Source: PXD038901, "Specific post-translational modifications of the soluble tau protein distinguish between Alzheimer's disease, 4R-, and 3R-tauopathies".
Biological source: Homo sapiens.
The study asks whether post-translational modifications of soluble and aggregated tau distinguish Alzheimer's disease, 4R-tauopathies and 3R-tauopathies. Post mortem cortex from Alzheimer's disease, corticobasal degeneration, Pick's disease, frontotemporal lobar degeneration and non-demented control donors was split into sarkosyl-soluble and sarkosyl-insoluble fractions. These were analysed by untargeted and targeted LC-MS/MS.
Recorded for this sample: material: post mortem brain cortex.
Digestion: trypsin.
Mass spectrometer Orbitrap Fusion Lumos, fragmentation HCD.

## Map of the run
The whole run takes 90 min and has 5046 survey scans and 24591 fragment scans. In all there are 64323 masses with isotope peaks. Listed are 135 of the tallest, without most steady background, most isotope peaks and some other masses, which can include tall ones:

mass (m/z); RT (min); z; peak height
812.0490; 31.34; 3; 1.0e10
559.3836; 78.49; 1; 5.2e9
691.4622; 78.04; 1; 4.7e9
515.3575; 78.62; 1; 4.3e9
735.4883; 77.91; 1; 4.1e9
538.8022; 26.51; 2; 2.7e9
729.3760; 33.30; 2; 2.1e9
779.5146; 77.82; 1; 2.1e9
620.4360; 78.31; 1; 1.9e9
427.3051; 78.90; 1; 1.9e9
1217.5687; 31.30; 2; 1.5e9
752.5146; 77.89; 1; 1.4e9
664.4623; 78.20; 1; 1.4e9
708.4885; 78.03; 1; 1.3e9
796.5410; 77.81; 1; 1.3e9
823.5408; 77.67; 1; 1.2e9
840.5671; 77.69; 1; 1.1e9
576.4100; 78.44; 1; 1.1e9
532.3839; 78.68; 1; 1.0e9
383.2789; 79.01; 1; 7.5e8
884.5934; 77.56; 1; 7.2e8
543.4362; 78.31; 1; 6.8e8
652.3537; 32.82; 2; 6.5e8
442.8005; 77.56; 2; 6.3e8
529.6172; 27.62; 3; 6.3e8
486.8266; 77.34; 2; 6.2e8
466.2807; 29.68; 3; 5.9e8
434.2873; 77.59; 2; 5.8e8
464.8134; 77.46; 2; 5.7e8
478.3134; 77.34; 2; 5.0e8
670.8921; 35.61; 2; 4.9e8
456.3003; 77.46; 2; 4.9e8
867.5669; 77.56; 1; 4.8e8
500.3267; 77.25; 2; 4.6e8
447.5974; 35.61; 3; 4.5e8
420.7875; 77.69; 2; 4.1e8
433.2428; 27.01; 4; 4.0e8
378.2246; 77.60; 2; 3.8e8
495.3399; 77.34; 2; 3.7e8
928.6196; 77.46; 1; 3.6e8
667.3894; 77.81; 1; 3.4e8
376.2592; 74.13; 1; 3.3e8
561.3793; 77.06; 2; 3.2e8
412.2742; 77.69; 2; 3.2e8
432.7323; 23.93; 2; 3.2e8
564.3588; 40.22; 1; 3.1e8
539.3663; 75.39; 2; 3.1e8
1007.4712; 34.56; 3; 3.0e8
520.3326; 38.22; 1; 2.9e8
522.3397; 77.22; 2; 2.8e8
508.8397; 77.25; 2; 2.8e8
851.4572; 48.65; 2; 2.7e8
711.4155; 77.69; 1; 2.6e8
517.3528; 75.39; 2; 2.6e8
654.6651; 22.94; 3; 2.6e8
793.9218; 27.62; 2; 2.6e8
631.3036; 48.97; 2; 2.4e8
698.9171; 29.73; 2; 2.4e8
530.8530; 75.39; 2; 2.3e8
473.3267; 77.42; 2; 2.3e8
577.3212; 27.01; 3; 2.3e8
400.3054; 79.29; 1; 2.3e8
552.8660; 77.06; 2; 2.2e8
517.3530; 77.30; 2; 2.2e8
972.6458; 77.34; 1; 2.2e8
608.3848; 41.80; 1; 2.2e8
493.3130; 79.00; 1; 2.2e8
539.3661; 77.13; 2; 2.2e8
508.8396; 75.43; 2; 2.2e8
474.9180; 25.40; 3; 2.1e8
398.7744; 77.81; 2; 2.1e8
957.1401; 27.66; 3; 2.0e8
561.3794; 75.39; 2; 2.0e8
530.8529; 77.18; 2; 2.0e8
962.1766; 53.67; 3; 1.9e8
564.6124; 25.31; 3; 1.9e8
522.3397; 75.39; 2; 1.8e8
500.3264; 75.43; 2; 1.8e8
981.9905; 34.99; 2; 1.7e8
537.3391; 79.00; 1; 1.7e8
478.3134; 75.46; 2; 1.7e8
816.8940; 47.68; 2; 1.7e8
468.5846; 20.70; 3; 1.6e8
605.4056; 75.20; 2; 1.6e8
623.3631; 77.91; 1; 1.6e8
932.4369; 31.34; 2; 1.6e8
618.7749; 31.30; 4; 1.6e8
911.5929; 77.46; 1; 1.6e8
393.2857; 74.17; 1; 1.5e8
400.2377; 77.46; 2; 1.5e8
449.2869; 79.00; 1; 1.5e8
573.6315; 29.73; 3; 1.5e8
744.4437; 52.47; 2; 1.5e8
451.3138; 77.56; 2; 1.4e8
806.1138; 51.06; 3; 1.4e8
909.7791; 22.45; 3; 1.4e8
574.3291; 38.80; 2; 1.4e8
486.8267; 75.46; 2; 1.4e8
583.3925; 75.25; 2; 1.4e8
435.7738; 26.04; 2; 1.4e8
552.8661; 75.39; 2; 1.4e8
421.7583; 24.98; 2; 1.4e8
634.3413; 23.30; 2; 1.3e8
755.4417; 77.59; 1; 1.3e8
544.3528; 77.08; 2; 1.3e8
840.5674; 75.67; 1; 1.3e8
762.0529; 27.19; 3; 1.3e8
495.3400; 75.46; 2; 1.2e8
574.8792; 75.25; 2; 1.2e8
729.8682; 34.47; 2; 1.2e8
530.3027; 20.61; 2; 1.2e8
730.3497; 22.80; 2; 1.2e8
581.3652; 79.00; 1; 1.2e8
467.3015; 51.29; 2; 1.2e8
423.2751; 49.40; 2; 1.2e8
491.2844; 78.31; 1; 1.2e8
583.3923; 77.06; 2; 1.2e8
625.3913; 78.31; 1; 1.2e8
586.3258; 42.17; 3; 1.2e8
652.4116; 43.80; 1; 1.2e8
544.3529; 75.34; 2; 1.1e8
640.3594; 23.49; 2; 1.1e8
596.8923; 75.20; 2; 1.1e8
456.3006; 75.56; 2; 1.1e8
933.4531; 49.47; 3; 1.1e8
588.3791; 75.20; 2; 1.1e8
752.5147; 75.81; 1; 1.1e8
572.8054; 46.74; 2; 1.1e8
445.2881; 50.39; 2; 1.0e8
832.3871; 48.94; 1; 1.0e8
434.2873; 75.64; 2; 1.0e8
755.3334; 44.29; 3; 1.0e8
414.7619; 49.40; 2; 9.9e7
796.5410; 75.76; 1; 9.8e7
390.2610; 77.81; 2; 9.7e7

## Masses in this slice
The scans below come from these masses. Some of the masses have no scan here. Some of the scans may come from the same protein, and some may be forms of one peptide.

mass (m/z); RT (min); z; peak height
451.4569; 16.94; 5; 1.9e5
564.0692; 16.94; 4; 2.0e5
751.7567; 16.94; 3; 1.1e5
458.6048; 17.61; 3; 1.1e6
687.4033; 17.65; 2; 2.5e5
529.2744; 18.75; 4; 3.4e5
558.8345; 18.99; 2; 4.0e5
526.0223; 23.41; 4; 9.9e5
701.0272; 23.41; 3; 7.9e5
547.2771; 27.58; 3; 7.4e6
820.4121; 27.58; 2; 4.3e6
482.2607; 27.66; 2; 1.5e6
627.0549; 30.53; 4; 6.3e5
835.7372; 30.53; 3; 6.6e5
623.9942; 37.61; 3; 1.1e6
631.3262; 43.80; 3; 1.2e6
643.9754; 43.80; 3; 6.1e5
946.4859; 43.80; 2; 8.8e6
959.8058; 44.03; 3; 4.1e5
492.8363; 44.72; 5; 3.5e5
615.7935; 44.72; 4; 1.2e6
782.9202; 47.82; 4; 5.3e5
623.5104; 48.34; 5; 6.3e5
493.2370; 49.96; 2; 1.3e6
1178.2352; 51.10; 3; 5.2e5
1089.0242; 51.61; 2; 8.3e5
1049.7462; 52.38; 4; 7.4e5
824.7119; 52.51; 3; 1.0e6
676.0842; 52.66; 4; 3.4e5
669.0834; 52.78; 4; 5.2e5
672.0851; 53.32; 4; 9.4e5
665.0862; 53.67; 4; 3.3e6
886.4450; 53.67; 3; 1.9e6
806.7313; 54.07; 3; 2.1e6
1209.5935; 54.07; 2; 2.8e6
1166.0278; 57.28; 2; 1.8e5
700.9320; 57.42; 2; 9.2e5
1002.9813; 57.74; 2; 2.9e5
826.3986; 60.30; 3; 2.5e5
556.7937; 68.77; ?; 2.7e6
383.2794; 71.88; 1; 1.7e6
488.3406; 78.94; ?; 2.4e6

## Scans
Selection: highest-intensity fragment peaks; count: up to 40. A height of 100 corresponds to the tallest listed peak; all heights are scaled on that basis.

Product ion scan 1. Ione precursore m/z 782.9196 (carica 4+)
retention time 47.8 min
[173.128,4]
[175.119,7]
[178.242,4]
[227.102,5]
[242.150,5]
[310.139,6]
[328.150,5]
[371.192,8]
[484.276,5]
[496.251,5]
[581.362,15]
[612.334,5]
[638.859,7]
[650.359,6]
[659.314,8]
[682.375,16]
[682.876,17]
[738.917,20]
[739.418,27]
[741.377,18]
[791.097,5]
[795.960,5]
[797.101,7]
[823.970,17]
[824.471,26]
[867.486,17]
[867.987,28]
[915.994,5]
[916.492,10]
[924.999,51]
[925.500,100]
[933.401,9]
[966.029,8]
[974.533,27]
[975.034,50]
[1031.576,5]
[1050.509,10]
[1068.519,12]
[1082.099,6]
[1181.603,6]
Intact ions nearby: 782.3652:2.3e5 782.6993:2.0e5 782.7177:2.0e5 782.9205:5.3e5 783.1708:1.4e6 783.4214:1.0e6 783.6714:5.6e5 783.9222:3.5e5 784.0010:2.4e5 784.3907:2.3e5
Shortlist:
* AGLELGAEPETIVN[Deamidated]SGLISPEGLAIDHIRR [high, 98%]
Assignments: 925.500 -> y(17)²⁺ iso1, 924.999 -> y(17)²⁺, 975.034 -> y(18)²⁺ iso1, 867.987 -> y(16)²⁺ iso1, 739.418 -> y(13)²⁺ iso1, 974.533 -> y(18)²⁺, 824.471 -> y(15)²⁺ iso1, 738.917 -> y(13)²⁺, 741.377 -> b(8), 823.970 -> y(15)²⁺, 867.486 -> y(16)²⁺, 682.876 -> y(12)²⁺ iso1, 682.375 -> y(12)²⁺, 581.362 -> y(4), 1068.519 -> b(11), 1050.509 -> b(11)-H2O, 916.492 -> y(17)-NH3²⁺, 966.029 -> y(18)-NH3²⁺, 371.192 -> b(4), 638.859 -> y(11)²⁺, 175.119 -> y(1), 1181.603 -> b(12), 310.139 -> int PET-H2O, 328.150 -> int PET, 484.276 -> b(5), 612.334 -> b(7), 915.994 -> y(17)-H2O²⁺, 227.102 -> int EP, 242.150 -> b(3)

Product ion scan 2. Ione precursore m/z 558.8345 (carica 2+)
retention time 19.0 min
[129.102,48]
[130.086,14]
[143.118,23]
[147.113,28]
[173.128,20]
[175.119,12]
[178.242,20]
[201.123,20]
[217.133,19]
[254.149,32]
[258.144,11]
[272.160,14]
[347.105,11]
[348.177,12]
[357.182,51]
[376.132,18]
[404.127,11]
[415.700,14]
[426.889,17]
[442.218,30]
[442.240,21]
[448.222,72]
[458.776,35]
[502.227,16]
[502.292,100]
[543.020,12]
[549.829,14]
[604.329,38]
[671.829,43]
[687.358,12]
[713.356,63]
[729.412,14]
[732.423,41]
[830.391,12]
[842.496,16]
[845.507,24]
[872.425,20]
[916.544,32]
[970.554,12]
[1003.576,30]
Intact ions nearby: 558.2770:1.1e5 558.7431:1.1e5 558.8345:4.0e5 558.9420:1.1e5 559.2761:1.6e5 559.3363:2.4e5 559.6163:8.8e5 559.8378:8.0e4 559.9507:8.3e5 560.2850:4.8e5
Shortlist:
* ISALKSEIQK [high, 99%]
Assignments: 502.292 -> y(9)²⁺, 129.102 -> y(1)-H2O, 732.423 -> y(6), 604.329 -> y(5), 458.776 -> y(8)²⁺, 916.544 -> y(8), 254.149 -> b(3)-H2O, 1003.576 -> y(9), 147.113 -> y(1), 845.507 -> y(7), 173.128 -> a(2), 201.123 -> b(2), 842.496 -> b(8), 729.412 -> b(7), 549.829 -> precursor-H2O²⁺, 130.086 -> y(1)-NH3, 272.160 -> b(3), 970.554 -> b(9), 258.144 -> y(2)-NH3

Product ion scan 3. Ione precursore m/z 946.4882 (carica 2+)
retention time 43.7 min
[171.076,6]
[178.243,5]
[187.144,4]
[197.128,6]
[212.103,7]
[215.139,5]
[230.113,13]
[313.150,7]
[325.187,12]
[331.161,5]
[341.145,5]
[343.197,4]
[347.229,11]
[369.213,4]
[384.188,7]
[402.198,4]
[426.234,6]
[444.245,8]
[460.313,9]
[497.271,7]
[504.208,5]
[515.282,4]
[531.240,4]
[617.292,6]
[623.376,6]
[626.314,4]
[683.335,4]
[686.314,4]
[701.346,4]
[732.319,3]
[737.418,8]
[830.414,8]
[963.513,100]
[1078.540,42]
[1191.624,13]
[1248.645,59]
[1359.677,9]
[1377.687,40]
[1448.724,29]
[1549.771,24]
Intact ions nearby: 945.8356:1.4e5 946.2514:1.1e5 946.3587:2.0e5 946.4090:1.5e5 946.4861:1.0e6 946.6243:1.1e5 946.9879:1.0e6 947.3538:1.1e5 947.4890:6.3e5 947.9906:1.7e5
Shortlist:
* ITQTAEGLDPENYLSIK [high, 99%]
Assignments: 963.513 -> y(8), 1248.645 -> y(11), 1078.540 -> y(9), 1377.687 -> y(12), 1448.724 -> y(13), 1549.771 -> y(14), 230.113 -> int TQ, 1191.624 -> y(10), 325.187 -> b(3)-H2O, 347.229 -> y(3), 1359.677 -> y(12)-H2O, 460.313 -> y(4), 444.245 -> b(4), 830.414 -> y(15)-H2O²⁺, 737.418 -> y(6), 497.271 -> b(5)-H2O, 313.150 -> int TQT-H2O, 212.103 -> int TQ-H2O, 426.234 -> b(4)-H2O, 623.376 -> y(5), 197.128 -> b(2)-H2O, 617.292 -> int PENYL, 341.145 -> int PEN, 215.139 -> b(2), 504.208 -> int PENY, 331.161 -> int TQT, 515.282 -> b(5), 343.197 -> b(3), 402.198 -> int TQTA, 683.335 -> b(7)-H2O, 701.346 -> b(7), 626.314 -> b(6)-H2O, 187.144 -> a(2)

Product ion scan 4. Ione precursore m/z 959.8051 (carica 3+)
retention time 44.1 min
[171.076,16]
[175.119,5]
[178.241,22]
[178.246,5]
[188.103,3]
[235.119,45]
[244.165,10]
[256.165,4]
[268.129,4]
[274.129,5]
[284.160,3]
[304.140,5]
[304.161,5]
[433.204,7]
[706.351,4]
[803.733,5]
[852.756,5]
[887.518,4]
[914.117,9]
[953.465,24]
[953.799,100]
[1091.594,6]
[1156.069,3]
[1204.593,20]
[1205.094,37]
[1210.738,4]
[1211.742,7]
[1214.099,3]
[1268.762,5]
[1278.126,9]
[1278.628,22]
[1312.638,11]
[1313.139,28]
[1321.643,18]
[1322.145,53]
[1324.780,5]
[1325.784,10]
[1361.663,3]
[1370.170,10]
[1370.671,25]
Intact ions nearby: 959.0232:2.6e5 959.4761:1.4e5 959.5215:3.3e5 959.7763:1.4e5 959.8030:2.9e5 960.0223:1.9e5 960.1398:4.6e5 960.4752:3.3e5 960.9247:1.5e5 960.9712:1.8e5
Shortlist:
* HPSFPTTQQLNVDRVFALYNDEER with an M+1 precursor [fairly high, 90%]
Assignments: 953.799 -> precursor-NH3³⁺, 1322.145 -> y(22)²⁺ iso1, 235.119 -> b(2), 1205.094 -> y(20)²⁺ iso1, 1313.139 -> y(22)-NH3²⁺, 1370.671 -> y(23)²⁺ iso1, 953.465 -> precursor-H2O³⁺, 1278.628 -> y(21)²⁺ iso1, 1204.593 -> y(20)²⁺, 1321.643 -> y(22)²⁺, 1312.638 -> y(22)-H2O²⁺, 1370.170 -> y(23)²⁺, 1278.126 -> y(21)²⁺, 433.204 -> y(3), 175.119 -> y(1), 304.161 -> y(2), 304.140 -> b(3)-H2O, 706.351 -> y(11)²⁺, 1214.099 -> b(21)-NH3²⁺, 1156.069 -> y(19)²⁺, 1361.663 -> y(23)-NH3²⁺

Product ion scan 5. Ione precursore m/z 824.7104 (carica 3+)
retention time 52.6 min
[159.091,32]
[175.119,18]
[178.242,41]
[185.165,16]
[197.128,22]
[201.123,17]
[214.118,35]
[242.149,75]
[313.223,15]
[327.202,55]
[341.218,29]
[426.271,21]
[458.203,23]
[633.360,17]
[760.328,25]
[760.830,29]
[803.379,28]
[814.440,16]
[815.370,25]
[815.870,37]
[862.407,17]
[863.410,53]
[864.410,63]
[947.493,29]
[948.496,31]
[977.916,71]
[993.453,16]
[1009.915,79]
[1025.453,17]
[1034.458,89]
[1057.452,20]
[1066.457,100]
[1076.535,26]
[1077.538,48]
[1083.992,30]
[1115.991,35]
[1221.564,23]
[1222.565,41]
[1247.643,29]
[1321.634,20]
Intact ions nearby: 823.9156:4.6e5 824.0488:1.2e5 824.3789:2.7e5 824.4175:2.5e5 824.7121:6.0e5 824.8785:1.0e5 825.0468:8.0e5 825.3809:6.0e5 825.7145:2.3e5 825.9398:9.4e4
Shortlist: no peptide assigned

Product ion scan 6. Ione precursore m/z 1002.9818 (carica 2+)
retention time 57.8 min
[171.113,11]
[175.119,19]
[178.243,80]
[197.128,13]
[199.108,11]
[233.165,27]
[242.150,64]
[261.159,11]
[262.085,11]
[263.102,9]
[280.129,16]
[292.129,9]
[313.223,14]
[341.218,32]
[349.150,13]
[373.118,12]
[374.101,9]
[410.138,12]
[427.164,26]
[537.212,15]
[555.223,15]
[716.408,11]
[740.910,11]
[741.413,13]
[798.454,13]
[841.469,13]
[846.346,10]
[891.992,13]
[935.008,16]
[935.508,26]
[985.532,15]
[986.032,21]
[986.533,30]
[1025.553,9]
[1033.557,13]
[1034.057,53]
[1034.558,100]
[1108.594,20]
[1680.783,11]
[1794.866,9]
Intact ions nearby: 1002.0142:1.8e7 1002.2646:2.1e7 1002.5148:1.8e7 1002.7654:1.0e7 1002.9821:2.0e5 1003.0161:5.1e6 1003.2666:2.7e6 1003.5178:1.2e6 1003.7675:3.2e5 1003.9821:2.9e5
Shortlist:
* GALVLGYEGWLAGYQM[Oxidation]NF [fairly high, 90%]
Assignments: 242.150 -> b(3), 341.218 -> b(4), 427.164 -> y(3), 280.129 -> y(2), 537.212 -> y(4)-H2O, 555.223 -> y(4), 313.223 -> a(4), 349.150 -> int GYQ, 410.138 -> y(3)-NH3, 846.346 -> y(7), 263.102 -> y(2)-NH3, 292.129 -> int AGY

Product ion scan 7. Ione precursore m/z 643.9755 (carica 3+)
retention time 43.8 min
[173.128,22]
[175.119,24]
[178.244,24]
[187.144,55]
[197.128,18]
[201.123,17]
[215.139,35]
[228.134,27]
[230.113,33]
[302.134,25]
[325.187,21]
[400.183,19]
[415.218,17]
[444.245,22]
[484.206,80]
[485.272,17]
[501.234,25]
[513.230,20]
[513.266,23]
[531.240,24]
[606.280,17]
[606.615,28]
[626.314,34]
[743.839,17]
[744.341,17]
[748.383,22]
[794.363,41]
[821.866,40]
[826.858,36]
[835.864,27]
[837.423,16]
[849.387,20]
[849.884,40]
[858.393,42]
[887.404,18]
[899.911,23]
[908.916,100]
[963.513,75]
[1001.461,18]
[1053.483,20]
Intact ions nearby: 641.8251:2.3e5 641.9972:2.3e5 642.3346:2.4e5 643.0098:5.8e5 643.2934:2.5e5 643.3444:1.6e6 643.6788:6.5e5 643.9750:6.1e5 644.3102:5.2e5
Shortlist:
* ITQTAEGLDPENYLSIK with a calcium ion in place of two protons (+37.947 Da) (unlocalised) [low, 40%]
* anything else [low, 60%]
Assignments: 908.916 -> y(16)²⁺, 963.513 -> y(8), 187.144 -> a(2), 858.393 -> y(15)²⁺, 794.363 -> y(14)²⁺, 849.884 -> y(15)-NH3²⁺, 215.139 -> b(2), 230.113 -> int TQ, 606.615 -> y(16)³⁺ iso1, 899.911 -> y(16)-H2O²⁺, 444.245 -> b(4), 173.128 -> int LS-CO, 325.187 -> b(3)-H2O, 849.387 -> y(15)-H2O²⁺, 197.128 -> b(2)-H2O, 606.280 -> y(16)³⁺, 201.123 -> int LS, 744.341 -> y(13)²⁺ iso1, 743.839 -> y(13)²⁺

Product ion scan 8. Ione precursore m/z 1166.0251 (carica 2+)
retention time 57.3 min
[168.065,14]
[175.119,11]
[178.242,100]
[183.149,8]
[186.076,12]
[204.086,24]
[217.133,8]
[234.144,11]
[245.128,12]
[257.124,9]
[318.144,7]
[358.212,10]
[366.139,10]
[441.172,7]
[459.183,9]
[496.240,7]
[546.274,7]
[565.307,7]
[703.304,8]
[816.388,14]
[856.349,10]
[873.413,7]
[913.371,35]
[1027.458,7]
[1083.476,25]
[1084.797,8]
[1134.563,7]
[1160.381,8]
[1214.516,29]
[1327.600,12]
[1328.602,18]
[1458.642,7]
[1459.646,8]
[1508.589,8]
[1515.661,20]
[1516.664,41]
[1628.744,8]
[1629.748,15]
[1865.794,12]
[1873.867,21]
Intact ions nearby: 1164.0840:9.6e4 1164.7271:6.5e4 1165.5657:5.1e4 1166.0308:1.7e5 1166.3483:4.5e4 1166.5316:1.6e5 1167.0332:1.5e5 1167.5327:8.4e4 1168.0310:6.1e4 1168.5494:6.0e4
Shortlist:
* AGQSDPFLGMIMGLGGGMDFDSK [high, 99%]
Assignments: 913.371 -> y(9), 1214.516 -> y(12), 1083.476 -> y(11), 1515.661 -> y(15), 1328.602 -> y(13) iso1, 1629.748 -> y(16) iso1, 816.388 -> b(8), 1327.600 -> y(13), 234.144 -> y(2), 358.212 -> int PFL, 856.349 -> y(8), 257.124 -> b(3), 459.183 -> b(5), 703.304 -> b(7), 1628.744 -> y(16), 1459.646 -> y(14) iso1, 441.172 -> b(5)-H2O, 546.274 -> int PFLGM, 496.240 -> y(4), 1458.642 -> y(14), 873.413 -> b(9)

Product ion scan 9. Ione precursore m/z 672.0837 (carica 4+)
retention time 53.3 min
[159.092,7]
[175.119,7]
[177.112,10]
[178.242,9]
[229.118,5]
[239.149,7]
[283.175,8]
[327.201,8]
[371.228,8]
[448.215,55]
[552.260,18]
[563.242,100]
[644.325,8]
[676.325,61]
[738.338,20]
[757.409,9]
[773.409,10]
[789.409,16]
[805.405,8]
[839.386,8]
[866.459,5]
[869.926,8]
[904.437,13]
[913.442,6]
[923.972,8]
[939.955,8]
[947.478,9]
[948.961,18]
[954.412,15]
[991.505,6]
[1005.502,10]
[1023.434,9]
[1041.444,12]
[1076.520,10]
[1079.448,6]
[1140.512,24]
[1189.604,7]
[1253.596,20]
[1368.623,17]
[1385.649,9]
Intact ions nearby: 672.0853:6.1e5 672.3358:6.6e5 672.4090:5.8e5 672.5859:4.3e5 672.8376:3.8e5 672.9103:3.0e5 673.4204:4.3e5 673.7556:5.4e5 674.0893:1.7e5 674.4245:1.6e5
Shortlist:
* RTMYWTDSVLDKIESALLDGSER [high, 99%]
Assignments: 563.242 -> y(5), 676.325 -> y(6), 448.215 -> y(4), 1140.512 -> b(9), 738.338 -> b(5), 1253.596 -> b(10), 948.961 -> b(16)²⁺, 552.260 -> b(4), 1368.623 -> b(11), 789.409 -> y(7), 954.412 -> b(7), 904.437 -> b(15)-H2O²⁺, 1041.444 -> b(8), 773.409 -> y(14)²⁺, 1076.520 -> y(10), 1005.502 -> b(17)²⁺, 1023.434 -> b(8)-H2O, 947.478 -> y(9), 869.926 -> b(14)²⁺, 805.405 -> b(13)²⁺, 839.386 -> b(6), 371.228 -> int KIE, 939.955 -> b(16)-H2O²⁺, 923.972 -> y(17)²⁺, 159.092 -> immonium W, 1189.604 -> y(11), 175.119 -> y(1), 913.442 -> b(15)²⁺, 866.459 -> y(16)²⁺, 229.118 -> int LD

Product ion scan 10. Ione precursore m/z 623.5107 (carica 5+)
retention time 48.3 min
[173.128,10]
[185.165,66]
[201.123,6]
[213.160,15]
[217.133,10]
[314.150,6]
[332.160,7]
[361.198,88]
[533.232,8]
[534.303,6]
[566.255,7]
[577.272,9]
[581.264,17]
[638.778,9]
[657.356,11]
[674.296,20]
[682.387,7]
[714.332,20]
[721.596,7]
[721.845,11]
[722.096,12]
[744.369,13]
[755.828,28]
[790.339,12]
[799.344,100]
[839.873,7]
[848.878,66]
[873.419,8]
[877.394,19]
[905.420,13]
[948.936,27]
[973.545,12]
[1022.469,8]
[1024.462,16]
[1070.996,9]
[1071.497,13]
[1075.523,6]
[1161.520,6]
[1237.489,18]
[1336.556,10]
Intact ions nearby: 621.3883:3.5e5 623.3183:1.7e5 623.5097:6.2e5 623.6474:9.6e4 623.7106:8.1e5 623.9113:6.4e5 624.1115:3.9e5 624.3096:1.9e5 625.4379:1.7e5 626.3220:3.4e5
Shortlist:
* VIQNNLKYPFSIVSYADHFYHTDWR [high, 99%]
Assignments: 799.344 -> y(12)²⁺, 361.198 -> y(2), 185.165 -> a(2), 848.878 -> y(13)²⁺, 755.828 -> y(11)²⁺, 948.936 -> y(15)²⁺, 674.296 -> y(10)²⁺, 714.332 -> y(5), 877.394 -> y(6), 581.264 -> y(8)²⁺, 1024.462 -> y(7), 213.160 -> b(2), 905.420 -> y(14)²⁺, 1071.497 -> y(17)²⁺ iso1, 790.339 -> y(12)-H2O²⁺, 973.545 -> b(8), 173.128 -> int SI-CO, 577.272 -> y(4), 1070.996 -> y(17)²⁺, 638.778 -> y(9)²⁺, 533.232 -> y(12)³⁺, 1022.469 -> y(16)²⁺, 332.160 -> int PFS, 682.387 -> b(6), 839.873 -> y(13)-H2O²⁺, 566.255 -> y(13)³⁺, 314.150 -> int PFS-H2O, 201.123 -> int SI, 1161.520 -> y(8)

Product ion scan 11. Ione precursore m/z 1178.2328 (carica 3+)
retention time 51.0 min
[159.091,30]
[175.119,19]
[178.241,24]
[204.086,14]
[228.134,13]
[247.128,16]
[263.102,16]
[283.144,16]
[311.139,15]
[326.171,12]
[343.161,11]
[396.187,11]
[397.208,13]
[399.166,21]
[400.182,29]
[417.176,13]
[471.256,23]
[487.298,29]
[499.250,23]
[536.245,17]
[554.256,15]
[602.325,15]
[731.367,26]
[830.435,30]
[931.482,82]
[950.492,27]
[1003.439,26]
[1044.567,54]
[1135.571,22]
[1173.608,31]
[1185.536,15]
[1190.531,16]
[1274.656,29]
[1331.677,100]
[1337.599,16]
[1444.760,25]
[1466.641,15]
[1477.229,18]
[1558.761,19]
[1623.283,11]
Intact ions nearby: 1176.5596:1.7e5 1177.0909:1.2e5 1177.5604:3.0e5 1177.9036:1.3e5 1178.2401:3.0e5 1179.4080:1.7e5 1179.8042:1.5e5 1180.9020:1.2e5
Shortlist:
* WTEYGLTFTEKWN[Deamidated]TDNTLGTEITVEDQLAR [low, 45%]
* WTEYGLTFTEKWNTDN[Deamidated]TLGTEITVEDQLAR [very low, 35%]
* anything else [very low, 20%]
Same sequence; the site is what is uncertain.
Assignments for the first candidate: 1331.677 -> y(12), 931.482 -> y(8), 1044.567 -> y(9), 1173.608 -> y(10), 159.091 -> immonium W, 830.435 -> y(7), 1274.656 -> y(11), 487.298 -> y(4), 731.367 -> y(6), 1444.760 -> y(13), 399.166 -> b(3)-H2O, 1558.761 -> y(27)²⁺, 175.119 -> y(1), 1477.229 -> y(26)²⁺, 602.325 -> y(5), 417.176 -> b(3), 1623.283 -> y(28)²⁺

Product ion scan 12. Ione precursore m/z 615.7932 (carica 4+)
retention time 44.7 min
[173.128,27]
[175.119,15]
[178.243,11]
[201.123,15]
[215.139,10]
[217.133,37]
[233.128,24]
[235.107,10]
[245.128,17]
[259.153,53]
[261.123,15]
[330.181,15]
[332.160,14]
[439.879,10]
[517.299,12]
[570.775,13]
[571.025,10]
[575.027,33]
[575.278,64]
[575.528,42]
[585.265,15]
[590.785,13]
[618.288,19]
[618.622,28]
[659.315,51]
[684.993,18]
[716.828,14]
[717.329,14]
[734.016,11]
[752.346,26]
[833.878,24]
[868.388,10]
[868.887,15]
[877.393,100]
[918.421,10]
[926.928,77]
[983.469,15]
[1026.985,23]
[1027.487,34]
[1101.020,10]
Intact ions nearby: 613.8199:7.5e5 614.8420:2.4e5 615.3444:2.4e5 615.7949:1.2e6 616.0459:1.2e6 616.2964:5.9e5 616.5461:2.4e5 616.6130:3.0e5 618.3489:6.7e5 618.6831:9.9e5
Shortlist:
* YPFSIVSYADHFYHTDWRR [high, 99%]
Assignments: 877.393 -> y(13)²⁺, 926.928 -> y(14)²⁺, 575.278 -> y(18)⁴⁺ iso1, 259.153 -> y(3)²⁺, 659.315 -> y(9)²⁺, 575.528 -> y(18)⁴⁺ iso2, 1027.487 -> y(16)²⁺ iso1, 575.027 -> y(18)⁴⁺, 618.622 -> y(14)³⁺ iso1, 173.128 -> int SI-CO, 752.346 -> y(11)²⁺, 833.878 -> y(12)²⁺, 233.128 -> a(2), 1026.985 -> y(16)²⁺, 618.288 -> y(14)³⁺, 684.993 -> y(16)³⁺, 245.128 -> y(5)³⁺, 261.123 -> b(2), 201.123 -> int SI, 983.469 -> y(15)²⁺, 585.265 -> y(13)³⁺, 175.119 -> y(1), 868.887 -> y(13)-NH3²⁺, 332.160 -> int PFS, 717.329 -> y(10)²⁺ iso1, 716.828 -> y(10)²⁺, 590.785 -> y(8)²⁺, 517.299 -> y(3), 734.016 -> y(17)³⁺, 235.107 -> int FS, 918.421 -> y(14)-NH3²⁺, 439.879 -> y(9)³⁺, 868.388 -> y(13)-H2O²⁺

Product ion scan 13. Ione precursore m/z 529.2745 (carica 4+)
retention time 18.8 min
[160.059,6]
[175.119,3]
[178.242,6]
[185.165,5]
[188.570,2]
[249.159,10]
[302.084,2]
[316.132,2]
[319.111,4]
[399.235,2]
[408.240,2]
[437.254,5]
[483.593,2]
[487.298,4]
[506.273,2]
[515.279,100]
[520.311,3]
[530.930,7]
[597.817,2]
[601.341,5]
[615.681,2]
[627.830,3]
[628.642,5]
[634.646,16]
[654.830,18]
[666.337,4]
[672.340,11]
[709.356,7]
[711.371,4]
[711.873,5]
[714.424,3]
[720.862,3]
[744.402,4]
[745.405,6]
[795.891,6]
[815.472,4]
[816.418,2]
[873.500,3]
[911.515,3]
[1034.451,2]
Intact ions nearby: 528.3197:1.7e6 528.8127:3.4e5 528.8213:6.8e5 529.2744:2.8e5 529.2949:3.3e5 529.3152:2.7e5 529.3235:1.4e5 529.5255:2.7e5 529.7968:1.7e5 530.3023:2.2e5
Shortlist:
* VLYRPDGQHDGKLYSTHK [low, 60%]
* anything else [low, 40%]
Assignments: 634.646 -> y(16)³⁺, 672.340 -> y(17)³⁺, 185.165 -> a(2), 744.402 -> b(6)

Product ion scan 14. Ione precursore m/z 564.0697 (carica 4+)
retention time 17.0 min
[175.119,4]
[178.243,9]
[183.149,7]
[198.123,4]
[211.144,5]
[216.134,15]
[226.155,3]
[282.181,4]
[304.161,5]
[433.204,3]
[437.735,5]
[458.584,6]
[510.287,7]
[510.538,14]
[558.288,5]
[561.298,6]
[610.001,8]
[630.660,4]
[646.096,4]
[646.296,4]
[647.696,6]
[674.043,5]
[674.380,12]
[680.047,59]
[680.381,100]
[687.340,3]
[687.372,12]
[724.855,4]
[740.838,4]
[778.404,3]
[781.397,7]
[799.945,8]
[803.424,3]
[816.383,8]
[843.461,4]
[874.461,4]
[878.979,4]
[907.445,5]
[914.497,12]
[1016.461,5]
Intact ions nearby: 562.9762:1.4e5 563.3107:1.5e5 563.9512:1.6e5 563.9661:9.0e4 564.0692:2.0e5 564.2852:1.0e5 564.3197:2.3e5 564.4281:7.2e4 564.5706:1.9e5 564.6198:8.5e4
Shortlist:
* SKPLAASPKPAGLKESSDKVSR [fairly high, 90%]
Assignments: 680.381 -> y(20)³⁺ iso1, 680.047 -> y(20)³⁺, 216.134 -> b(2), 510.538 -> y(20)⁴⁺ iso1, 687.372 -> y(13)²⁺, 914.497 -> y(18)²⁺, 610.001 -> y(18)³⁺, 799.945 -> y(15)²⁺, 510.287 -> y(20)⁴⁺, 458.584 -> y(13)³⁺, 647.696 -> y(19)³⁺, 907.445 -> y(8), 843.461 -> y(16)²⁺, 175.119 -> y(1), 198.123 -> b(2)-H2O, 878.979 -> y(17)²⁺, 282.181 -> int PLA, 874.461 -> b(18)-NH3²⁺, 778.404 -> y(7)

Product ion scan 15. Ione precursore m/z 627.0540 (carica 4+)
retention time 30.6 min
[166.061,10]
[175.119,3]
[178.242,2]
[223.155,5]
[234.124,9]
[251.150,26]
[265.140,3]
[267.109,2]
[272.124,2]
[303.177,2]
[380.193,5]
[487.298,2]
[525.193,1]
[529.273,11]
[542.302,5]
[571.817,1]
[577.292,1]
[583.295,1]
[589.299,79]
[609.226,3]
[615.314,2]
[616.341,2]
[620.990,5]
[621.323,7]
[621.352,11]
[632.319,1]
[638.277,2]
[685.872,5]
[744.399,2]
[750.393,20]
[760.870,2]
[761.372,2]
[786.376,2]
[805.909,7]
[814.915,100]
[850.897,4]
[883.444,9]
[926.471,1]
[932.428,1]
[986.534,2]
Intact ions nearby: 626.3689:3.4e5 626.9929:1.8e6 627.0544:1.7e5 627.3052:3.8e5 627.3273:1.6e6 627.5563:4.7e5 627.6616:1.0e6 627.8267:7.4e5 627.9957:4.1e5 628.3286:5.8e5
Shortlist:
* DGVVSVNKHSGQFTDEYLPEQR [fairly high, 90%]
Assignments: 529.273 -> y(4), 850.897 -> b(16)²⁺, 175.119 -> y(1), 265.140 -> y(4)²⁺, 786.376 -> b(15)²⁺, 272.124 -> b(3), 303.177 -> y(2), 932.428 -> b(17)²⁺
Probably mixed in: IHEEEVRELQEQLAR [z=3] - 251.150 -> b(2), 380.193 -> b(3), 487.298 -> y(4), 616.341 -> y(5), 638.277 -> b(5), 744.399 -> y(6)

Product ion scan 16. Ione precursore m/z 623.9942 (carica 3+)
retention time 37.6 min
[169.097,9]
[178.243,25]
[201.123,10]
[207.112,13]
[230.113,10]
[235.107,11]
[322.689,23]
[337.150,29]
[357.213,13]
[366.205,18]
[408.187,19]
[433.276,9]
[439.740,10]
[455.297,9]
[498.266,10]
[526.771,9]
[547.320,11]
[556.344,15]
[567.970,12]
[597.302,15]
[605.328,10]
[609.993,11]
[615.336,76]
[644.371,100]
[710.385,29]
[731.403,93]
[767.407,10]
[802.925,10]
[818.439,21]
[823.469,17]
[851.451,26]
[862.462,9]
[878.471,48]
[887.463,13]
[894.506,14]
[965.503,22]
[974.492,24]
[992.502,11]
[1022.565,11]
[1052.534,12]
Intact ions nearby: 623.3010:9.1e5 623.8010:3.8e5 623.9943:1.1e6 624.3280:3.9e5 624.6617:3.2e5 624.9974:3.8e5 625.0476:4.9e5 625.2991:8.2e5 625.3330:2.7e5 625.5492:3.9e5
Shortlist:
* [Carbamyl]-GLKLTFDSSFSPNTGKK [fairly high, 90%]
Assignments: 644.371 -> y(6), 731.403 -> y(7), 878.471 -> y(8), 974.492 -> b(9)-H2O, 322.689 -> y(6)²⁺, 965.503 -> y(9), 818.439 -> b(7), 366.205 -> y(7)²⁺, 556.344 -> b(5), 207.112 -> int SF-CO, 887.463 -> b(8)-H2O, 1052.534 -> y(10), 547.320 -> y(5), 992.502 -> b(9), 235.107 -> int SF, 439.740 -> y(8)²⁺, 498.266 -> int PNTGK, 526.771 -> y(10)²⁺, 455.297 -> b(4), 433.276 -> y(4)

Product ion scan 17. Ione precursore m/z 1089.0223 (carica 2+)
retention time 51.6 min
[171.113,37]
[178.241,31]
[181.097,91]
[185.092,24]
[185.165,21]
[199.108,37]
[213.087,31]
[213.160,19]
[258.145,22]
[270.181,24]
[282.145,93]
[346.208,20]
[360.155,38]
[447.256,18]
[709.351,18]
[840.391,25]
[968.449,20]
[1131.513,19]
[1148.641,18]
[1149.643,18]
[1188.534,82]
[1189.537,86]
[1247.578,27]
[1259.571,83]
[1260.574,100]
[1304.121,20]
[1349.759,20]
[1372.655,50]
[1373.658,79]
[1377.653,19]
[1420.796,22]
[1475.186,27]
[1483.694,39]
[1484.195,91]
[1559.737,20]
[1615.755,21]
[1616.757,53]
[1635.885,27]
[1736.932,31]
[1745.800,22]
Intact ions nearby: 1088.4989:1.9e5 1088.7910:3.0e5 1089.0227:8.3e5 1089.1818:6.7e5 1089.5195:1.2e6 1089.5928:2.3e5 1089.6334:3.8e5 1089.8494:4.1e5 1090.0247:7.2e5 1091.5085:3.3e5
Shortlist:
* VLGYEGWLAGYQMNFETAK [high, 99%]
Assignments: 1260.574 -> y(11) iso1, 1189.537 -> y(10) iso1, 1259.571 -> y(11), 1188.534 -> y(10), 1373.658 -> y(12) iso1, 1372.655 -> y(12), 840.391 -> y(7), 270.181 -> b(3), 1615.755 -> y(14), 185.165 -> a(2), 968.449 -> y(8), 1131.513 -> y(9), 213.160 -> b(2), 709.351 -> y(6)

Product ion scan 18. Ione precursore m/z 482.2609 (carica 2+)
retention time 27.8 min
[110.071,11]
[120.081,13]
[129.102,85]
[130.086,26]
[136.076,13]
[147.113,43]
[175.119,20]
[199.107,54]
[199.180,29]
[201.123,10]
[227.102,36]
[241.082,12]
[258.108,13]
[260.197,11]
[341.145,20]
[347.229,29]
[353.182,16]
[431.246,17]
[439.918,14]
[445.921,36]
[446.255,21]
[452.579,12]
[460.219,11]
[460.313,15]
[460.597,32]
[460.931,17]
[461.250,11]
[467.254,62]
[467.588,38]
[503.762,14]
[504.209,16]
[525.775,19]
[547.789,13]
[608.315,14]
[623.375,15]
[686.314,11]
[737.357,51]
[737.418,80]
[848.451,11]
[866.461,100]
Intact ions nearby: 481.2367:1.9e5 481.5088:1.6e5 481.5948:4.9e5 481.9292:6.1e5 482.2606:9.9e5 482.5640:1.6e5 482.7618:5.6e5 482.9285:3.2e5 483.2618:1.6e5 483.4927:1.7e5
Compared with scan 3, this peptide measures about 928.45 Da lighter. Shared peaks include scan 3's y(3), y(4), y(5) and y(6).
Shortlist:
* PENYLSIK [high, 99%]
Assignments: 866.461 -> y(7), 129.102 -> y(1)-H2O, 737.418 -> y(6), 199.107 -> a(2), 147.113 -> y(1), 227.102 -> b(2), 347.229 -> y(3), 130.086 -> y(1)-NH3, 341.145 -> b(3), 504.209 -> b(4), 623.375 -> y(5), 460.313 -> y(4), 136.076 -> immonium Y, 260.197 -> y(2), 686.314 -> b(6)-H2O, 848.451 -> y(7)-H2O, 201.123 -> int LS

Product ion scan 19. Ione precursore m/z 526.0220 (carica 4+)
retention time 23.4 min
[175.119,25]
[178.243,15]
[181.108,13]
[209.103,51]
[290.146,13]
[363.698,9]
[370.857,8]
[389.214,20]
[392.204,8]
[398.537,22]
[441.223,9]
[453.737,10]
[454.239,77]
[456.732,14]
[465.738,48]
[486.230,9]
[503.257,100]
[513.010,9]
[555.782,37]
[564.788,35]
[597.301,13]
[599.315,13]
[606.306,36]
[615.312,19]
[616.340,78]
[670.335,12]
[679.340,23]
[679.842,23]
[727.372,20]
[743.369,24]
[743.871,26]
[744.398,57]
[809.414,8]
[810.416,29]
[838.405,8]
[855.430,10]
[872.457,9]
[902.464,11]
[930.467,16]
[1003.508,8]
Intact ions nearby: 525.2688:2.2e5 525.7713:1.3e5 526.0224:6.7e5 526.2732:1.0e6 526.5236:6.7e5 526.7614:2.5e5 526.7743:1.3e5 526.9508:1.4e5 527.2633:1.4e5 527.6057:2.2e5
Shortlist:
* HAPRHPSFPTTQQLNVDR [high, 99%]
Assignments: 503.257 -> y(4), 616.340 -> y(5), 744.398 -> y(6), 209.103 -> b(2), 465.738 -> b(8)²⁺, 555.782 -> b(10)-H2O²⁺, 606.306 -> b(11)-H2O²⁺, 564.788 -> b(10)²⁺, 743.871 -> b(13)²⁺ iso1, 175.119 -> y(1), 743.369 -> b(13)²⁺, 679.842 -> b(12)²⁺ iso1, 679.340 -> b(12)²⁺, 389.214 -> y(3), 727.372 -> y(6)-NH3, 615.312 -> b(11)²⁺, 930.467 -> b(8), 456.732 -> b(8)-H2O²⁺, 599.315 -> b(5), 290.146 -> y(2), 181.108 -> a(2), 670.335 -> b(12)-H2O²⁺, 855.430 -> y(7)-NH3, 363.698 -> y(6)-H2O²⁺, 486.230 -> y(4)-NH3, 872.457 -> y(7), 392.204 -> b(7)²⁺

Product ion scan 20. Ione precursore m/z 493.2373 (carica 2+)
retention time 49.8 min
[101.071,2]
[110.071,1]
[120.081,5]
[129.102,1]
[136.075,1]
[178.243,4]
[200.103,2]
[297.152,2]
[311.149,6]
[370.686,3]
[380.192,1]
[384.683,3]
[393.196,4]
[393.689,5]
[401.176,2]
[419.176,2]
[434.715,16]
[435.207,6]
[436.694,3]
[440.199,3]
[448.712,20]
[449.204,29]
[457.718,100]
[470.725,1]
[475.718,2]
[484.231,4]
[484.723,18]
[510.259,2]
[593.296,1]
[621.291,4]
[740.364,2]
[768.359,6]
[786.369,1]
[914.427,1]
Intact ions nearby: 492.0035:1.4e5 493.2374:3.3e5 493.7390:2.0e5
Shortlist:
* LGLGLEFQA with a calcium ion in place of two protons (+37.947 Da); the site is not settled [low, 40%]
* anything else [low, 60%]
Assignments: 484.723 -> precursor-NH3²⁺, 768.359 -> b(7), 120.081 -> immonium F, 484.231 -> precursor-H2O²⁺, 621.291 -> b(6), 740.364 -> a(7), 200.103 -> y(2)-H2O, 101.071 -> immonium Q, 593.296 -> a(6)

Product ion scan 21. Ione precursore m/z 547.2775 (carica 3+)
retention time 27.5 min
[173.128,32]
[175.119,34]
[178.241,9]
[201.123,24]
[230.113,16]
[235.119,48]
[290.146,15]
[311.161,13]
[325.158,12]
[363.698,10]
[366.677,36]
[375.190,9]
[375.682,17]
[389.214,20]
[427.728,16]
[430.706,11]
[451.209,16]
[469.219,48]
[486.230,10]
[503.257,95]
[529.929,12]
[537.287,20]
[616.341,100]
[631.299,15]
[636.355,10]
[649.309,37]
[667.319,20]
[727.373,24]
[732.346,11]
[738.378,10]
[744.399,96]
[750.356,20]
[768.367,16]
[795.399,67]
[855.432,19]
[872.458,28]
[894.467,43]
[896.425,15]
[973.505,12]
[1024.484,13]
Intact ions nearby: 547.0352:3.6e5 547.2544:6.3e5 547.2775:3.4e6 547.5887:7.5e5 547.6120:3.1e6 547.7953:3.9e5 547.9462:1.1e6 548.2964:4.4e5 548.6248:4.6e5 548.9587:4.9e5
Against scan 19, the neutral mass is about 461.25 Da lighter. The peaks in common include scan 19's y(1), y(2), y(3), y(4), y(5), y(6) and y(7). Shifted by that mass: scan 19's b(8) to 469.219 (b(4) here).
Shortlist:
* HPSFPTTQQLNVDR [high, 99%]
Assignments: 616.341 -> y(5), 744.399 -> y(6), 503.257 -> y(4), 469.219 -> b(4), 235.119 -> b(2), 649.309 -> b(6)-H2O, 175.119 -> y(1), 872.458 -> y(7), 727.373 -> y(6)-NH3, 667.319 -> b(6), 750.356 -> b(7)-H2O, 389.214 -> y(3), 855.432 -> y(7)-NH3, 375.682 -> b(7)-H2O²⁺, 451.209 -> b(4)-H2O, 768.367 -> b(7), 427.728 -> y(7)-H2O²⁺, 230.113 -> int TQ, 896.425 -> b(8), 290.146 -> y(2), 1024.484 -> b(9), 973.505 -> y(8), 325.158 -> b(6)-H2O²⁺, 363.698 -> y(6)-H2O²⁺, 486.230 -> y(4)-NH3

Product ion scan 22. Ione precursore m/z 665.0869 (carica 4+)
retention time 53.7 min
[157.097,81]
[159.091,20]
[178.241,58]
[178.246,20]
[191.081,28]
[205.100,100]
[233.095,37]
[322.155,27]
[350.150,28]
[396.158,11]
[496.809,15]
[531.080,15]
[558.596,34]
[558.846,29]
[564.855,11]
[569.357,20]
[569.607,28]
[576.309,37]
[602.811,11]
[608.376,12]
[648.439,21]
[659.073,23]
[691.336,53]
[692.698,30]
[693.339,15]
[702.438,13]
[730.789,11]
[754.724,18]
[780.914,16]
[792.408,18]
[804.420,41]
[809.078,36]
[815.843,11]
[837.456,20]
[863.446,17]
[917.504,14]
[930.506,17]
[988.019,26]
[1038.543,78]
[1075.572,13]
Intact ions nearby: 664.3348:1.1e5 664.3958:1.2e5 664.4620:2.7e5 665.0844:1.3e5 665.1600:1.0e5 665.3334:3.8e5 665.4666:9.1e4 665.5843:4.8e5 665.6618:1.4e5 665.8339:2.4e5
Shortlist:
* TMYWTDSVLDKIESALLDGSERK [fairly high, 90%]
Assignments: 205.100 -> a(2), 1038.543 -> y(19)²⁺, 691.336 -> y(6), 804.420 -> y(7), 576.309 -> y(5), 233.095 -> b(2), 809.078 -> y(21)³⁺, 692.698 -> y(19)³⁺, 350.150 -> int YW, 322.155 -> int YW-CO, 988.019 -> y(18)²⁺, 837.456 -> y(15)²⁺, 159.091 -> immonium W, 754.724 -> y(20)³⁺, 930.506 -> y(17)²⁺, 780.914 -> y(14)²⁺, 917.504 -> y(8), 1075.572 -> y(10), 602.811 -> y(11)²⁺, 396.158 -> b(3)

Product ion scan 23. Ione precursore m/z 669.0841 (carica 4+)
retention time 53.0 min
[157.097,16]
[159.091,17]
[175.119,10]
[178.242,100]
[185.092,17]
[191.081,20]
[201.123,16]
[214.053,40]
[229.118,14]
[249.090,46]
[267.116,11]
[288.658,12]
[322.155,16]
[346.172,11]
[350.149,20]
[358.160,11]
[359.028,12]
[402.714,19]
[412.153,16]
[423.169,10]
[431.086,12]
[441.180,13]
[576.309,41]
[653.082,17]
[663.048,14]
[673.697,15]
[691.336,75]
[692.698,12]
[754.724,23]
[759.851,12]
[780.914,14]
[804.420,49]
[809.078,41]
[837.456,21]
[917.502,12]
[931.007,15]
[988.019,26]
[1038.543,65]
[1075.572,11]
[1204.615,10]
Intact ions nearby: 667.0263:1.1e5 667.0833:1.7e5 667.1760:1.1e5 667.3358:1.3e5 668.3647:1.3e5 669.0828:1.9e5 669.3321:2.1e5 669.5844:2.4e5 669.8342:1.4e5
Against scan 22, this peptide measures about 15.99 Da heavier. The peaks in common include that scan's y(10), y(14)²⁺, y(15)²⁺, y(18)²⁺, y(19)²⁺, y(19)³⁺, y(20)³⁺ and y(21)³⁺. Moved by the same mass: that scan's b(2) to 249.090, b(3) to 412.153.
Shortlist:
* TM[Oxidation]YWTDSVLDKIESALLDGSERK [high, 99%]
Assignments: 691.336 -> y(6), 1038.543 -> y(19)²⁺, 804.420 -> y(7), 249.090 -> b(2), 576.309 -> y(5), 809.078 -> y(21)³⁺, 988.019 -> y(18)²⁺, 754.724 -> y(20)³⁺, 837.456 -> y(15)²⁺, 350.149 -> int YW, 402.714 -> y(7)²⁺, 185.092 -> b(2)-CH4SO, 159.091 -> immonium W, 653.082 -> precursor-CH4SO⁴⁺, 412.153 -> b(3), 322.155 -> int YW-CO, 201.123 -> int LD-CO, 229.118 -> int LD, 780.914 -> y(14)²⁺, 917.502 -> y(8), 692.698 -> y(19)³⁺, 288.658 -> y(5)²⁺, 1075.572 -> y(10), 346.172 -> y(6)²⁺, 1204.615 -> y(11)

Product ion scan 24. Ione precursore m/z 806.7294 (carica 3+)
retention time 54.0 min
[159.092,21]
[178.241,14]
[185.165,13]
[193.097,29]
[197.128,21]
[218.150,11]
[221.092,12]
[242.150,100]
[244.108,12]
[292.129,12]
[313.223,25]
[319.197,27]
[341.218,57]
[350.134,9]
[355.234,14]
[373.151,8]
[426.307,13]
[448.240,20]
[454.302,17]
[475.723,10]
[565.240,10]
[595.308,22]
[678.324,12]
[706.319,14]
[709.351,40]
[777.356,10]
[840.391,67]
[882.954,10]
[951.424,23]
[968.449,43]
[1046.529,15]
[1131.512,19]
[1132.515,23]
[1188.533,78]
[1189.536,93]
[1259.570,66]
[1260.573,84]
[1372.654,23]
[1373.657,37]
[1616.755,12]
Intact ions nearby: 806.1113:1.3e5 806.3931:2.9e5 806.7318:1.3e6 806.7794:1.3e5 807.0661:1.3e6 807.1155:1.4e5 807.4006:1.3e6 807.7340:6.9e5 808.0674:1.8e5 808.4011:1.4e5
Relative to scan 17, the neutral mass is about 241.14 Da heavier. The peaks in common include that scan's y(6), y(7), y(8), y(9), y(10), y(11) and y(12). Shifted by that mass: that scan's b(2) to 454.302 (b(5) here).
Shortlist:
* GALVLGYEGWLAGYQMNFETAK [high, 99%]
Assignments: 242.150 -> b(3), 1189.536 -> y(10) iso1, 1260.573 -> y(11) iso1, 1188.533 -> y(10), 840.391 -> y(7), 1259.570 -> y(11), 341.218 -> b(4), 968.449 -> y(8), 709.351 -> y(6), 1373.657 -> y(12) iso1, 193.097 -> int GY-CO, 319.197 -> y(3), 313.223 -> a(4), 1372.654 -> y(12), 951.424 -> y(8)-NH3, 1132.515 -> y(9) iso1, 595.308 -> y(5), 159.092 -> immonium W, 448.240 -> y(4), 1131.512 -> y(9), 454.302 -> b(5), 1046.529 -> b(10), 426.307 -> a(5), 292.129 -> int YQ, 221.092 -> int GY, 678.324 -> y(12)-NH3²⁺, 244.108 -> int GW, 218.150 -> y(2), 475.723 -> y(8)-H2O²⁺, 350.134 -> int GYE, 373.151 -> int EGW

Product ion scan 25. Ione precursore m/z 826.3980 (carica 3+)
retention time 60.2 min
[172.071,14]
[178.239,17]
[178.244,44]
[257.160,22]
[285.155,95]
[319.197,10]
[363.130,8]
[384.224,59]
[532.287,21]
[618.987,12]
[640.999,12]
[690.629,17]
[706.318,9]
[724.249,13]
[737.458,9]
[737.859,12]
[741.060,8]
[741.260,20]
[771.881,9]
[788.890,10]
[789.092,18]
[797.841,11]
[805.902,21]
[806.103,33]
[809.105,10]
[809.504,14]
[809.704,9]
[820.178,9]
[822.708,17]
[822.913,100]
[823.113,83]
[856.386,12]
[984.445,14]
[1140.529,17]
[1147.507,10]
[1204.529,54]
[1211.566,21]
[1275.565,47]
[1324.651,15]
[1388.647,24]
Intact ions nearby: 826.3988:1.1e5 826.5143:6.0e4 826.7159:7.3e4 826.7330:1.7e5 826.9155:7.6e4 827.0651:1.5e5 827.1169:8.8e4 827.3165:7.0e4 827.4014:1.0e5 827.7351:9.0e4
Shortlist:
* [Carbamyl]-GALVLGYEGWLAGYQM[Oxidation]NFETAK [low, 40%]
* anything else [low, 60%]
Assignments: 285.155 -> b(3), 384.224 -> b(4), 1204.529 -> y(10), 1275.565 -> y(11), 1388.647 -> y(12), 257.160 -> a(3), 1211.566 -> y(11)-CH4SO, 1140.529 -> y(10)-CH4SO, 1324.651 -> y(12)-CH4SO, 172.071 -> b(2), 984.445 -> y(8), 856.386 -> y(7), 1147.507 -> y(9), 319.197 -> y(3)

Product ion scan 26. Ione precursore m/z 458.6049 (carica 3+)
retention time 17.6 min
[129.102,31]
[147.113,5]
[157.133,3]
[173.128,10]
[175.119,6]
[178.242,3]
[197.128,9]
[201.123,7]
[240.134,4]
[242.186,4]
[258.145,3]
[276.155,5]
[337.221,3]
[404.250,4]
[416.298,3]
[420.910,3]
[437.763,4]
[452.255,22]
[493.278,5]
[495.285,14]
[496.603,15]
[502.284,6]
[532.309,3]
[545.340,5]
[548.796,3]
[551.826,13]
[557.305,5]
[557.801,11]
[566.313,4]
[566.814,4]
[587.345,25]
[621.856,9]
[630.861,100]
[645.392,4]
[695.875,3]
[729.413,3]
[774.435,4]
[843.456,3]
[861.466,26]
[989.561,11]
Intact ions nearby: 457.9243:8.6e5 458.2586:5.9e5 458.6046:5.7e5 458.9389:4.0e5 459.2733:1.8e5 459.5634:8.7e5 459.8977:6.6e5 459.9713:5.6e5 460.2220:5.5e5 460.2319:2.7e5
Relative to scan 2, the neutral mass is about 257.14 Da heavier. Shared peaks include scan 2's b(2), b(7) and y(1). Shifted by that mass, divided by the ion's charge: scan 2's y(5) to 861.466 (y(7) here), y(6) to 989.561 (y(8) here), y(8)²⁺ to 587.345 (y(10)²⁺ here), y(9)²⁺ to 630.861 (y(11)²⁺ here).
Shortlist:
* ISALKSEIQKEK [high, 99%]
Assignments: 630.861 -> y(11)²⁺, 129.102 -> y(1)-H2O, 861.466 -> y(7), 587.345 -> y(10)²⁺, 495.285 -> y(8)²⁺, 551.826 -> y(9)²⁺, 989.561 -> y(8), 173.128 -> a(2), 621.856 -> y(11)-H2O²⁺, 201.123 -> b(2), 147.113 -> y(1), 276.155 -> y(2), 404.250 -> y(3), 645.392 -> y(5), 774.435 -> y(6), 242.186 -> int LK, 258.145 -> y(2)-H2O, 843.456 -> y(7)-H2O, 420.910 -> y(11)³⁺, 532.309 -> y(4), 729.413 -> b(7)

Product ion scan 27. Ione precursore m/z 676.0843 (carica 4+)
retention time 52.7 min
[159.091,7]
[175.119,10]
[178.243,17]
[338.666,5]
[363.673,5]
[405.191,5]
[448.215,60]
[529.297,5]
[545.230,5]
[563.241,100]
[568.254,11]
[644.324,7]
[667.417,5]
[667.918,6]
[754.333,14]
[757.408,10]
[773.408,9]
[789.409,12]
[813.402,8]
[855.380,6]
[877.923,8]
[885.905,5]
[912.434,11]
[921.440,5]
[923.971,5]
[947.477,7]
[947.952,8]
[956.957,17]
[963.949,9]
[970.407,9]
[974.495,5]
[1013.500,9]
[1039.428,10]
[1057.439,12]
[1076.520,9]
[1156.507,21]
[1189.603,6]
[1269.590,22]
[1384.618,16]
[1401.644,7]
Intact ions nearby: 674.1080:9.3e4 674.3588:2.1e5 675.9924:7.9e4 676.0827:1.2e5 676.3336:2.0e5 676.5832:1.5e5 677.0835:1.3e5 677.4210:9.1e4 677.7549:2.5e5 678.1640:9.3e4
Against scan 9, the neutral mass is about 16.00 Da heavier. Recurring here: that scan's y(4), y(5), y(7), y(9), y(10), y(11), y(14)²⁺ and y(17)²⁺. Moved by the same mass: that scan's b(4) to 568.254, b(5) to 754.333, b(6) to 855.380, b(7) to 970.407, b(8) to 1057.439.
Shortlist:
* RTM[Oxidation]YWTDSVLDKIESALLDGSER [high, 99%]
Assignments: 563.241 -> y(5), 448.215 -> y(4), 1269.590 -> b(10), 1156.507 -> b(9), 956.957 -> b(16)²⁺, 1384.618 -> b(11), 754.333 -> b(5), 789.409 -> y(7), 1057.439 -> b(8), 568.254 -> b(4), 912.434 -> b(15)-H2O²⁺, 1039.428 -> b(8)-H2O, 175.119 -> y(1), 970.407 -> b(7), 1013.500 -> b(17)²⁺, 1076.520 -> y(10), 773.408 -> y(14)²⁺, 947.952 -> b(16)-H2O²⁺, 877.923 -> b(14)²⁺, 813.402 -> b(13)²⁺, 947.477 -> y(9), 159.091 -> immonium W, 855.380 -> b(6), 1189.603 -> y(11), 974.495 -> y(18)²⁺, 338.666 -> y(6)²⁺, 921.440 -> b(15)²⁺, 405.191 -> b(3), 923.971 -> y(17)²⁺, 545.230 -> y(5)-H2O

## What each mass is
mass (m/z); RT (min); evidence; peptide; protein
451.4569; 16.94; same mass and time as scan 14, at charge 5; SKPLAASPKPAGLKESSDKVSR; MAP1B
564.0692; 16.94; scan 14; SKPLAASPKPAGLKESSDKVSR; MAP1B
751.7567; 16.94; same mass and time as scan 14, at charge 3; SKPLAASPKPAGLKESSDKVSR; MAP1B
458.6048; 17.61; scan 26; ISALKSEIQKEK; ABR
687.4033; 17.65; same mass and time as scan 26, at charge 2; ISALKSEIQKEK; ABR
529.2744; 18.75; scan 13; VLYRPDGQHDGKLYSTHK (uncertain); CNTN1, if the peptide is right
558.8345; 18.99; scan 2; ISALKSEIQK; ABR
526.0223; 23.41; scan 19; HAPRHPSFPTTQQLNVDR; NID2
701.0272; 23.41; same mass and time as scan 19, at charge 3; HAPRHPSFPTTQQLNVDR; NID2
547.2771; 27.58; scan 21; HPSFPTTQQLNVDR; NID2
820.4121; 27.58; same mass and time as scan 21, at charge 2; HPSFPTTQQLNVDR; NID2
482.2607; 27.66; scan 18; PENYLSIK; NID2
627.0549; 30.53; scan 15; DGVVSVNKHSGQFTDEYLPEQR; NID2
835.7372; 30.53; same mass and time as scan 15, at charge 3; DGVVSVNKHSGQFTDEYLPEQR; NID2
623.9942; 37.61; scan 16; [Carbamyl]-GLKLTFDSSFSPNTGKK; VDAC1
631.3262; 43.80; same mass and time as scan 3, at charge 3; ITQTAEGLDPENYLSIK; NID2
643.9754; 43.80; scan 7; ITQTAEGLDPENYLSIK plus a calcium ion in place of two protons (+37.947 Da), site not determined (only a guess); NID2, if the peptide is right
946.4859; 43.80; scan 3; ITQTAEGLDPENYLSIK; NID2
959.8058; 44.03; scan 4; HPSFPTTQQLNVDRVFALYNDEER with an M+1 precursor; NID2
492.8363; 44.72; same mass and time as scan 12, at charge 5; YPFSIVSYADHFYHTDWRR; NID2
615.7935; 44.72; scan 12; YPFSIVSYADHFYHTDWRR; NID2
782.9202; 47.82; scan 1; AGLELGAEPETIVN[Deamidated]SGLISPEGLAIDHIRR; NID2
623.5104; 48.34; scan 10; VIQNNLKYPFSIVSYADHFYHTDWR; NID2
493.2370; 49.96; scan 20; LGLGLEFQA with a calcium ion in place of two protons (+37.947 Da) (unlocalised) (only a guess); VDAC1, if the peptide is right
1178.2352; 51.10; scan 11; WTEYGLTFTEKWN[Deamidated]TDNTLGTEITVEDQLAR (only a guess); VDAC1, if the peptide is right
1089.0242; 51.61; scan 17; VLGYEGWLAGYQMNFETAK; VDAC1
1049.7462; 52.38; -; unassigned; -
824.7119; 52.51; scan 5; unassigned; -
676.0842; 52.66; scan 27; RTM[Oxidation]YWTDSVLDKIESALLDGSER; NID2
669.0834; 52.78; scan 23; TM[Oxidation]YWTDSVLDKIESALLDGSERK; NID2
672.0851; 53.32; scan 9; RTMYWTDSVLDKIESALLDGSER; NID2
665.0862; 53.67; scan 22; TMYWTDSVLDKIESALLDGSERK; NID2
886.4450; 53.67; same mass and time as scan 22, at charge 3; TMYWTDSVLDKIESALLDGSERK; NID2
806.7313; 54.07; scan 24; GALVLGYEGWLAGYQMNFETAK; VDAC1
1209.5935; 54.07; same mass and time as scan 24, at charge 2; GALVLGYEGWLAGYQMNFETAK; VDAC1
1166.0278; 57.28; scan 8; AGQSDPFLGMIMGLGGGMDFDSK; SIRT2
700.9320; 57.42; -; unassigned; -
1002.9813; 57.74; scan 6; GALVLGYEGWLAGYQM[Oxidation]NF; VDAC1
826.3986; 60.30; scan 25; [Carbamyl]-GALVLGYEGWLAGYQM[Oxidation]NFETAK (only a guess); VDAC1, if the peptide is right
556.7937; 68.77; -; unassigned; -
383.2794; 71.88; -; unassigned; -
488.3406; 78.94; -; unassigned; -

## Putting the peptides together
- Scans 1, 3, 4, 9, 10, 12, 15, 18, 19, 21, 22, 23 and 27: 11 peptides of Nidogen-2 (NID2, Q14112). These scans cover residues 629-645, 711-738, 1169-1221 and 1310-1357 of its 1375 residues. Scan 7 may belong here too.
- Scans 2 and 26: 2 peptides of Active breakpoint cluster region-related protein (ABR, Q12979). These scans cover residues 384-395 of its 859 residues.
- Scans 6, 16, 17 and 24: 4 peptides of Non-selective voltage-gated ion channel VDAC1 (VDAC1, P21796). These scans cover residues 94-110 and 140-161 of its 283 residues. Scans 11, 20 and 25 may belong here too.